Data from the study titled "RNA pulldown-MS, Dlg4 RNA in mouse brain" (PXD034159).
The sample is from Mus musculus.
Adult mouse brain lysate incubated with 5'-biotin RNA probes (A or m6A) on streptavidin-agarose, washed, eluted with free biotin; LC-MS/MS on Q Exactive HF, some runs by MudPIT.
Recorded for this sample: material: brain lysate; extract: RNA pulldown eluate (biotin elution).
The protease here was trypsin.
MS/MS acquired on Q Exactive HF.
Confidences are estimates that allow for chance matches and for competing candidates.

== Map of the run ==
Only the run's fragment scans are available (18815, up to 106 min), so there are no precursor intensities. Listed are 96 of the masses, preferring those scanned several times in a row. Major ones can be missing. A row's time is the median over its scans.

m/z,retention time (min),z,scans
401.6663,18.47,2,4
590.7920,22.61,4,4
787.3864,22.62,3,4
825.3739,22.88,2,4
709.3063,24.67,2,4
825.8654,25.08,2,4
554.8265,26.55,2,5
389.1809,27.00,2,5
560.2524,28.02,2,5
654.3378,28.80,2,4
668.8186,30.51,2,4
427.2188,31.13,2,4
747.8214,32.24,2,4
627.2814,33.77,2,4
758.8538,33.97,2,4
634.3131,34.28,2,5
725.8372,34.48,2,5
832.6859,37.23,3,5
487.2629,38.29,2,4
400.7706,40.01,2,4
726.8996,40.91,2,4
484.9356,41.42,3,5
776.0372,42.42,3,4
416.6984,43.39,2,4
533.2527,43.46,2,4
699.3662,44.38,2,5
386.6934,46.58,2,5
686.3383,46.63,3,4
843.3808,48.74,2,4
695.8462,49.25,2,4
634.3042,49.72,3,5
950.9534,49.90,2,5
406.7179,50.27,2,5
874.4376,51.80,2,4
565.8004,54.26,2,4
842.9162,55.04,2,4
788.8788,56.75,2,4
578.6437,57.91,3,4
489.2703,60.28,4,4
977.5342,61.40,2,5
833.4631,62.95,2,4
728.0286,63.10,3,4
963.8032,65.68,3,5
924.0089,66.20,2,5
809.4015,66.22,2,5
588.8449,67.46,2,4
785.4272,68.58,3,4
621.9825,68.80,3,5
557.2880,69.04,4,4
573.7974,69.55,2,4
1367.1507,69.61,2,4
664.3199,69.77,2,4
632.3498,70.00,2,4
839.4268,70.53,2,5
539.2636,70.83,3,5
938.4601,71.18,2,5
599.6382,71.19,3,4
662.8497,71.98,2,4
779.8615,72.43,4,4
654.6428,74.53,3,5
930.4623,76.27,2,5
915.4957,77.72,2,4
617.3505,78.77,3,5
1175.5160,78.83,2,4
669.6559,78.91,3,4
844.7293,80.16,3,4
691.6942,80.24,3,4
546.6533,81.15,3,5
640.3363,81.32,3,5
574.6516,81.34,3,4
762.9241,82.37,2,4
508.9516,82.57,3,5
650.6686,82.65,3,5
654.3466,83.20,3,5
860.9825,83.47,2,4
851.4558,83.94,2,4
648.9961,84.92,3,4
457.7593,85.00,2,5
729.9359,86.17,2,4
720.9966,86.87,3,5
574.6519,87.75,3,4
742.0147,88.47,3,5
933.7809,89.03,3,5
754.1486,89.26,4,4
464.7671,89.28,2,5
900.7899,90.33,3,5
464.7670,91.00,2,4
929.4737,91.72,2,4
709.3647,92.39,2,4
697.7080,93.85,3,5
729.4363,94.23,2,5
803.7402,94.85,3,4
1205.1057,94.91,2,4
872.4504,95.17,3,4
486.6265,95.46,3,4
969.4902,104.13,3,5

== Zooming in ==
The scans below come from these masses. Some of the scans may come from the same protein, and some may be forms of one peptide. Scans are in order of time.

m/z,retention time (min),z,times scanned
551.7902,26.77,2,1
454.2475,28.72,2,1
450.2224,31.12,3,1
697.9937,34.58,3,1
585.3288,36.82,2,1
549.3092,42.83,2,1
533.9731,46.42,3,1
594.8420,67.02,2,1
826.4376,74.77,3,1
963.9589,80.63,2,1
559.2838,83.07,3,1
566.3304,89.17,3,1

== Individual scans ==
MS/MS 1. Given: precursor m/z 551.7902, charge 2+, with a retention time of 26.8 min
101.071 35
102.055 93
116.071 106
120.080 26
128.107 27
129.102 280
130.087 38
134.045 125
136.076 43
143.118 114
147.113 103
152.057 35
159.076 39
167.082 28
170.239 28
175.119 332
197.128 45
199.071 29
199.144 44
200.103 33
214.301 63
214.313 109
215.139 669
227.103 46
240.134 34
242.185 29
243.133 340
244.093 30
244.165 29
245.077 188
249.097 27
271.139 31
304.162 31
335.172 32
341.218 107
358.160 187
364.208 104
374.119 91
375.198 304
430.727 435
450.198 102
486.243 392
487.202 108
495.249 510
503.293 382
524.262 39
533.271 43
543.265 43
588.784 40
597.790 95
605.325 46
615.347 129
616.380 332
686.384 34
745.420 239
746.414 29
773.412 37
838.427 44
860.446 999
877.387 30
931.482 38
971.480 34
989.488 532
First choice: IEDELKAER [99%]
Source protein: Leucine-rich repeat flightless-interacting protein 2 (Lrrfip2, Q91WK0)
Peak assignments: [(860.446, "y7"), (215.139, "a2"), (989.488, "y8"), (495.249, "y8^2"), (430.727, "y7^2"), (486.243, "y8-18^2"), (503.293, "y4"), (243.133, "b2"), (616.380, "y5"), (175.119, "y1"), (375.198, "y3"), (745.420, "y6"), (245.077, "int ED"), (358.160, "b3"), (487.202, "b4"), (364.208, "y6-18^2"), (102.055, "immonium E"), (374.119, "int EDE"), (971.480, "y8-18"), (304.162, "y2"), (242.185, "int LK")]

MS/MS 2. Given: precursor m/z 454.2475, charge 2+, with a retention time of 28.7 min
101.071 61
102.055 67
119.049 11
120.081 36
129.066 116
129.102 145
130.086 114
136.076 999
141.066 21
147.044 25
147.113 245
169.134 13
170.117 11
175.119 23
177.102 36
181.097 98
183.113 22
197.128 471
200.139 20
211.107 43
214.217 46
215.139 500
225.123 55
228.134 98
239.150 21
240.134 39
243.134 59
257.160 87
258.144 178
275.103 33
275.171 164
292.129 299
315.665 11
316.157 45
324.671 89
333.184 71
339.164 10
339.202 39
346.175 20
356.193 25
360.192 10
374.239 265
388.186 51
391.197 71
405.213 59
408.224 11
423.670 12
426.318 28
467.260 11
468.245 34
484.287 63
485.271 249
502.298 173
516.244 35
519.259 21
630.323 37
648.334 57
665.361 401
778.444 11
First choice: EIYQVQK [99%]
Source protein: Isoform 2 of Leucine-rich repeat flightless-interacting protein 1 (Lrrfip1, Q3UZ39-2) (or a close relative)
Peak assignments: [(136.076, "immonium Y"), (215.139, "a2"), (665.361, "y5"), (292.129, "int YQ"), (374.239, "y3"), (485.271, "y4-17"), (147.113, "y1"), (258.144, "y2-17"), (502.298, "y4"), (275.171, "y2"), (129.102, "y1-18"), (130.086, "y1-17"), (228.134, "int QV"), (324.671, "y5-17^2"), (257.160, "y2-18"), (391.197, "int YQV"), (333.184, "y5^2"), (102.055, "a1"), (484.287, "y4-18"), (101.071, "immonium Q"), (243.134, "b2"), (405.213, "int IYQ"), (648.334, "y5-17"), (225.123, "b2-18"), (388.186, "b3-18"), (516.244, "b4-18"), (356.193, "int QVQ"), (519.259, "int YQVQ"), (200.139, "int QV-28"), (778.444, "y6")]

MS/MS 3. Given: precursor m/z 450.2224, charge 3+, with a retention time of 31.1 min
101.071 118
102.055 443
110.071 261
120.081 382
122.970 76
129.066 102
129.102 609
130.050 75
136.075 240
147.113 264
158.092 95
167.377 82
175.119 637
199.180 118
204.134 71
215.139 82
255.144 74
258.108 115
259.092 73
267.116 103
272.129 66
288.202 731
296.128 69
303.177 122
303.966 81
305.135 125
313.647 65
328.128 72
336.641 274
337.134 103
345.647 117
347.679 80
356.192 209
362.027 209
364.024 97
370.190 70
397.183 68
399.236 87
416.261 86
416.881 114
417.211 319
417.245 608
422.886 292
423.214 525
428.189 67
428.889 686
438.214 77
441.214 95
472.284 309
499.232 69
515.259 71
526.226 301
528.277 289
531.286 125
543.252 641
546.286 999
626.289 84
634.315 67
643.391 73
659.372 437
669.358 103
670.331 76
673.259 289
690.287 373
First choice: QREEM[+15.9949]LEEIR [99%]
Source protein: Isoform 2 of Leucine-rich repeat flightless-interacting protein 1 (Lrrfip1, Q3UZ39-2) (or a close relative)
Peak assignments: [(546.286, "y4"), (288.202, "y2"), (428.889, "precursor-64^3"), (543.252, "b4"), (175.119, "y1"), (417.245, "y3"), (102.055, "immonium E"), (659.372, "y5"), (690.287, "b5"), (526.226, "b4-17"), (673.259, "b5-17"), (528.277, "y4-18"), (336.641, "b5-18^2"), (101.071, "a1"), (345.647, "b5^2"), (337.134, "b5-17^2"), (158.092, "y1-17"), (399.236, "y3-18"), (626.289, "b5-64"), (259.092, "int EE"), (515.259, "a4"), (397.183, "b3-17"), (272.129, "b4^2")]

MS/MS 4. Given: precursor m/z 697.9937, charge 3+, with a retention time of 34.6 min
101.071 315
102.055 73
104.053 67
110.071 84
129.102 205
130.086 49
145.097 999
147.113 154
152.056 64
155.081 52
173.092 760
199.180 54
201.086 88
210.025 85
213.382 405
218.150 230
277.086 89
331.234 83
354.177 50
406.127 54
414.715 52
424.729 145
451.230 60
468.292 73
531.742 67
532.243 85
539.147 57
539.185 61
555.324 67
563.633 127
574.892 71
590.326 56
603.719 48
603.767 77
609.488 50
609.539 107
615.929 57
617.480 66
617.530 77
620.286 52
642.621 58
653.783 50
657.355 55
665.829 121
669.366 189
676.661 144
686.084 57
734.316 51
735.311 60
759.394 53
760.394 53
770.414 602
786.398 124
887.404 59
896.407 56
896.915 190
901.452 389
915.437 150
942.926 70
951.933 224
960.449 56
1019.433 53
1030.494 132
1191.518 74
First choice: TAQDKIEEM[+15.9949]EMTNSHLAK [99%]
Source protein: Leucine-rich repeat flightless-interacting protein 2 (Lrrfip2, Q91WK0)
Peak assignments: [(145.097, "a2"), (173.092, "b2"), (770.414, "y7"), (901.452, "y8"), (101.071, "immonium Q"), (218.150, "y2"), (951.933, "y16-17^2"), (129.102, "y1-18"), (669.366, "y6"), (147.113, "y1"), (915.437, "b8"), (676.661, "precursor-64^3"), (1030.494, "y9"), (786.398, "b7"), (277.086, "int EM[+15.9949]"), (532.243, "b9^2+i"), (110.071, "immonium H"), (331.234, "y3"), (1191.518, "b10"), (468.292, "y4"), (102.055, "immonium E"), (531.742, "b9^2"), (104.053, "immonium M"), (555.324, "y5"), (451.230, "y8^2"), (887.404, "y15-18^2"), (960.449, "y16^2"), (896.407, "y15^2"), (657.355, "b6"), (406.127, "int EEM[+15.9949]"), (155.081, "b2-18"), (130.086, "y1-17")]

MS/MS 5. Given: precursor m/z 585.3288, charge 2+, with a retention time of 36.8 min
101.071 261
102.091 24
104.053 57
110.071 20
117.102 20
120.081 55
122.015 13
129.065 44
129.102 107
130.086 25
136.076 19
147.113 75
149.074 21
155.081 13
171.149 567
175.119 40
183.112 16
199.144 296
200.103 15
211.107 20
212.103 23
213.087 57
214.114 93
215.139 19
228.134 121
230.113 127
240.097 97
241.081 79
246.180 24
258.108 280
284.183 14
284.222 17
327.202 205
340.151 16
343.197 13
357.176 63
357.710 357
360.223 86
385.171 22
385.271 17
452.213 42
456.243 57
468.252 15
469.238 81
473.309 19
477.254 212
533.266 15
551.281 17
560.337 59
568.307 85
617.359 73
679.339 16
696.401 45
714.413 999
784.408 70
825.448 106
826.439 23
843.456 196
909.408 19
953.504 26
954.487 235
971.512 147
First choice: VVQEPGSLNVK [99%]
Source protein: FAST kinase domain-containing protein 2, mitochondrial (Fastkd2, Q922E6)
Peak assignments: [(714.413, "y7"), (171.149, "a2"), (357.710, "y7^2"), (199.144, "b2"), (258.108, "int QE"), (101.071, "immonium Q"), (954.487, "y9-17"), (477.254, "y9-18^2"), (327.202, "b3"), (843.456, "y8"), (971.512, "y9"), (230.113, "int QE-28"), (228.134, "int VQ"), (129.102, "y1-18"), (825.448, "y8-18"), (240.097, "int QE-18"), (360.223, "y3"), (568.307, "int PGSLNV"), (469.238, "int PGSLN"), (147.113, "y1"), (617.359, "y6"), (357.176, "int VQE"), (560.337, "y5"), (456.243, "b4"), (696.401, "y7-18"), (953.504, "y9-18"), (130.086, "y1-17"), (246.180, "y2"), (473.309, "y4"), (679.339, "b7-18"), (343.197, "y3-17"), (155.081, "int PG")]

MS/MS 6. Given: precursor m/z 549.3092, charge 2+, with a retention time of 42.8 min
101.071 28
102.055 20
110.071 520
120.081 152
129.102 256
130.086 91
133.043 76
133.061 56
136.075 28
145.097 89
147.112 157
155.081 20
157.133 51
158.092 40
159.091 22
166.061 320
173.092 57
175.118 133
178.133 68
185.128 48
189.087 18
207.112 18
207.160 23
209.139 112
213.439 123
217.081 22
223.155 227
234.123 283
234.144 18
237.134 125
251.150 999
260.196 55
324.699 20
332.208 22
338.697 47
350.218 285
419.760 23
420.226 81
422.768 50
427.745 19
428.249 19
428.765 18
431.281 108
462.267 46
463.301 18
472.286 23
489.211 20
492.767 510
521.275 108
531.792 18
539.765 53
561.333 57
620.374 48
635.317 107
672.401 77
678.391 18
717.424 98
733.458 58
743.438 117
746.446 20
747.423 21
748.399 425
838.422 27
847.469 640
First choice: LHVLNTC[+57.0215]LK [99%]
Source protein: FAST kinase domain-containing protein 2, mitochondrial (Fastkd2, Q922E6)
Peak assignments: [(251.150, "b2"), (847.469, "y7"), (110.071, "immonium H"), (492.767, "y8^2"), (748.399, "y6"), (350.218, "b3"), (129.102, "y1-18"), (223.155, "a2"), (147.112, "y1"), (237.134, "int HV"), (209.139, "int HV-28"), (521.275, "y4"), (635.317, "y5"), (130.086, "y1-17"), (420.226, "y3"), (133.043, "immonium C(cam)"), (260.196, "y2"), (838.422, "b7"), (332.208, "b3-18"), (489.211, "int LNTC[+57.0215]"), (428.249, "int VLNT"), (463.301, "b4"), (678.391, "b6")]

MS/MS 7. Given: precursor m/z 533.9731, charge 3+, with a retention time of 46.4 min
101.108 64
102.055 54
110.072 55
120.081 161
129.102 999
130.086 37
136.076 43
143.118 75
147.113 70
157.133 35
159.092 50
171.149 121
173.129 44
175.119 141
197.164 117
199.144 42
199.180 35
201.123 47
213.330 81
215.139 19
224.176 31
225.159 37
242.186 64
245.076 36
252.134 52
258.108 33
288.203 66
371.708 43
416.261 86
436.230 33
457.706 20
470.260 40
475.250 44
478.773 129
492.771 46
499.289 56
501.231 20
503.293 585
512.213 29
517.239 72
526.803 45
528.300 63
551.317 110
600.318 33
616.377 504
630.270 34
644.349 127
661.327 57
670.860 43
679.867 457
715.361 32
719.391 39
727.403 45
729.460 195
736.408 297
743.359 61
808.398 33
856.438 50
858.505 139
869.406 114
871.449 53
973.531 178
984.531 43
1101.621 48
First choice: KLAGEKDELLSQIR [99%]
Source protein: Leucine-rich repeat flightless-interacting protein 2 (Lrrfip2, Q91WK0)
Peak assignments: [(503.293, "y4"), (616.377, "y5"), (679.867, "y12^2"), (736.408, "y13^2"), (729.460, "y6"), (973.531, "y8"), (175.119, "y1"), (858.505, "y7"), (644.349, "y11^2"), (551.317, "y9^2"), (416.261, "y3"), (288.203, "y2"), (101.108, "a1"), (242.186, "b2"), (528.300, "precursor-17^3"), (499.289, "b5"), (102.055, "immonium E"), (871.449, "b8"), (1101.621, "y9"), (201.123, "int LS"), (492.771, "b9^2"), (727.403, "y13-18^2"), (173.129, "int LS-28"), (371.708, "b7^2"), (984.531, "b9"), (670.860, "y12-18^2"), (225.159, "b2-17"), (245.076, "int DE"), (258.108, "int AGE"), (436.230, "b8^2"), (224.176, "b2-18")]

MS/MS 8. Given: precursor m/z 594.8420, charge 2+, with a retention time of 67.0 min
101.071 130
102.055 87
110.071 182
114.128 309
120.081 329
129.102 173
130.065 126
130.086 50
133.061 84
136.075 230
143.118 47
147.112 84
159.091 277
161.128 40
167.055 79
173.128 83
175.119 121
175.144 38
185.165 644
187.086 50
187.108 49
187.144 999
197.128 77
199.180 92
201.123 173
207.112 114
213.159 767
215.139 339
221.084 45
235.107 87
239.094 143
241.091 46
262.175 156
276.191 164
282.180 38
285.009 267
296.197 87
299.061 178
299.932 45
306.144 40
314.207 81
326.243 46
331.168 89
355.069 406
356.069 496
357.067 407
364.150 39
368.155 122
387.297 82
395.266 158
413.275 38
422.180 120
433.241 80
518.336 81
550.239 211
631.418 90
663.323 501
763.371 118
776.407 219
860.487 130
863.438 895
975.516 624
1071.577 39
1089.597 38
First choice: VLISILQSC[+57.0215]R [99%]
Source protein: FAST kinase domain-containing protein 2, mitochondrial (Fastkd2, Q922E6)
Peak assignments: [(863.438, "y7"), (213.159, "b2"), (185.165, "a2"), (663.323, "y5"), (776.407, "y6"), (550.239, "y4"), (395.266, "b4-18"), (101.071, "immonium Q"), (175.119, "y1"), (422.180, "y3"), (296.197, "int LIS-18"), (314.207, "int LIS"), (326.243, "b3"), (413.275, "b4"), (1089.597, "y9")]

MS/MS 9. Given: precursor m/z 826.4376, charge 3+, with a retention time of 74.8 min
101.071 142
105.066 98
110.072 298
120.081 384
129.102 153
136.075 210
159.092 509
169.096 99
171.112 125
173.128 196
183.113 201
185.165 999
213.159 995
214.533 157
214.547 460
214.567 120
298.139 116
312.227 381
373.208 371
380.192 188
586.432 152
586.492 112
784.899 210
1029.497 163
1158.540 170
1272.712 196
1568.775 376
First choice: VIVAGGLGNQPTVLETAEAFHPEK [90%]
Source protein: Kelch domain-containing protein 8A (Klhdc8a, Q91XA8)
Peak assignments: [(185.165, "a2"), (213.159, "b2"), (120.081, "immonium F"), (312.227, "b3"), (373.208, "y3"), (110.072, "immonium H"), (784.899, "y14^2"), (1158.540, "y10"), (1029.497, "y9"), (129.102, "y1-18"), (101.071, "immonium Q"), (171.112, "int VA")]

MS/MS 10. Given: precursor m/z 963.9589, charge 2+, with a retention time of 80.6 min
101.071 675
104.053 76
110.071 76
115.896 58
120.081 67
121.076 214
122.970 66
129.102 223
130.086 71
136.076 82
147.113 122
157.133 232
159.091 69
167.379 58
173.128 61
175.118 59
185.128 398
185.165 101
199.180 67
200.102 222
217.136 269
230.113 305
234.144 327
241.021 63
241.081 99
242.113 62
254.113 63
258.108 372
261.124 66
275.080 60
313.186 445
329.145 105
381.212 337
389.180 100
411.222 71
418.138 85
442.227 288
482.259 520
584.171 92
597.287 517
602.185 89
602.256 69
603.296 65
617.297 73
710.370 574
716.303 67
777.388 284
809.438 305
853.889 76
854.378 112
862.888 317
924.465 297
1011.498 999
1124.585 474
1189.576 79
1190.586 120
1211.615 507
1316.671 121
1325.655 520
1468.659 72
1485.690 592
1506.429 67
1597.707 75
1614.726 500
First choice: LAQEC[+57.0215]NSLSDVLDTFSK [99%]
Source protein: FAST kinase domain-containing protein 2, mitochondrial (Fastkd2, Q922E6)
Peak assignments: [(1011.498, "y9"), (101.071, "immonium Q"), (1485.690, "y13"), (710.370, "y6"), (482.259, "y4"), (1325.655, "y12"), (597.287, "y5"), (1211.615, "y11"), (1614.726, "y14"), (1124.585, "y10"), (313.186, "b3"), (185.128, "b2"), (258.108, "int QE"), (381.212, "y3"), (234.144, "y2"), (862.888, "y15-18^2"), (809.438, "y7"), (230.113, "int QE-28"), (924.465, "y8"), (442.227, "b4"), (157.133, "a2"), (129.102, "y1-18"), (200.102, "int AQ"), (147.113, "y1"), (329.145, "int AQE"), (418.138, "int QEC[+57.0215]"), (1597.707, "y14-17"), (1468.659, "y13-17"), (130.086, "y1-17"), (602.256, "b5"), (716.303, "b6"), (120.081, "immonium F"), (275.080, "int C[+57.0215]N")]

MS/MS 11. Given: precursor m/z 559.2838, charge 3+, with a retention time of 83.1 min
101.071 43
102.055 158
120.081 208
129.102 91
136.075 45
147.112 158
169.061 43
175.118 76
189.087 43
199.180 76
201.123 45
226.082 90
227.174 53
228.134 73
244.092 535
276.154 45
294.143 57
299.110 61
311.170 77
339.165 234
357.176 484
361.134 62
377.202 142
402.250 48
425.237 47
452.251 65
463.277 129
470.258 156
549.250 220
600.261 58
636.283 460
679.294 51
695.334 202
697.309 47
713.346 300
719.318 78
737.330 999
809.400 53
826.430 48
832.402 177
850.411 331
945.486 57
First choice: ENIINELLTSGDTEK [99%]
Source protein: FAST kinase domain-containing protein 2, mitochondrial (Fastkd2, Q922E6)
Peak assignments: [(737.330, "y7"), (244.092, "b2"), (357.176, "b3"), (636.283, "y6"), (850.411, "y8"), (713.346, "b6"), (339.165, "b3-18"), (549.250, "y5"), (695.334, "b6-18"), (832.402, "y8-18"), (102.055, "a1"), (147.112, "y1"), (470.258, "b4"), (377.202, "y3"), (129.102, "y1-18"), (226.082, "b2-18"), (719.318, "y7-18"), (199.180, "int II-28"), (228.134, "int NI"), (452.251, "b4-18"), (361.134, "int TSGD"), (945.486, "y9-18"), (227.174, "int II"), (809.400, "b7-17"), (826.430, "b7"), (276.154, "y2"), (189.087, "int TS")]

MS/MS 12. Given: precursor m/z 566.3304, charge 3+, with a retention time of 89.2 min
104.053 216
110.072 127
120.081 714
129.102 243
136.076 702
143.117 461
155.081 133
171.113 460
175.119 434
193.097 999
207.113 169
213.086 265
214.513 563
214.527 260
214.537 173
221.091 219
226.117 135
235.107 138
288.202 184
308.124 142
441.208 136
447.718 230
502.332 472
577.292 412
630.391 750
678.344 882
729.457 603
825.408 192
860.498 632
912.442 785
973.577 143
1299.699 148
First choice: LGIPQNTLMVQTLLR [99%]
Source protein: FAST kinase domain-containing protein 2, mitochondrial (Fastkd2, Q922E6)
Peak assignments: [(630.391, "y5"), (860.498, "y7"), (729.457, "y6"), (502.332, "y4"), (143.117, "a2"), (171.113, "b2"), (175.119, "y1"), (104.053, "immonium M"), (288.202, "y2"), (1299.699, "y11-17"), (973.577, "y8"), (441.208, "int PQNT")]

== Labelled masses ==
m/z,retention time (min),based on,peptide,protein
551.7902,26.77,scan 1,IEDELKAER,Lrrfip2
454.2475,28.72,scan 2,EIYQVQK,Lrrfip1 (or a close relative)
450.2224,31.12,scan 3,QREEM[+15.9949]LEEIR,Lrrfip1 (or a close relative)
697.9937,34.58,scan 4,TAQDKIEEM[+15.9949]EMTNSHLAK,Lrrfip2
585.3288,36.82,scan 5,VVQEPGSLNVK,Fastkd2
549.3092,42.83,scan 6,LHVLNTC[+57.0215]LK,Fastkd2
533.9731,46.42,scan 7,KLAGEKDELLSQIR,Lrrfip2
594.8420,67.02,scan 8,VLISILQSC[+57.0215]R,Fastkd2
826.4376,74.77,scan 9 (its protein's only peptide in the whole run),VIVAGGLGNQPTVLETAEAFHPEK,Klhdc8a (rests on one peptide)
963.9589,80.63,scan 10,LAQEC[+57.0215]NSLSDVLDTFSK,Fastkd2
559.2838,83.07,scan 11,ENIINELLTSGDTEK,Fastkd2
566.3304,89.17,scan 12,LGIPQNTLMVQTLLR,Fastkd2

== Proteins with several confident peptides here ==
- Scans 1, 4 and 7: 3 peptides of Leucine-rich repeat flightless-interacting protein 2 (Lrrfip2, Q91WK0). These scans cover residues 266-279, 365-373 and 382-399 of its 415 residues.
- Scans 2 and 3: 2 peptides of Isoform 2 of Leucine-rich repeat flightless-interacting protein 1 (Lrrfip1, Q3UZ39-2). These scans cover residues 51-57 and 359-368 of its 628 residues. Each could also come from a close relative.
- Scans 5, 6, 8, 10, 11 and 12: 6 peptides of FAST kinase domain-containing protein 2, mitochondrial (Fastkd2, Q922E6). These scans cover residues 145-161, 228-242, 367-376, 430-440, 507-521 and 526-534 of its 689 residues.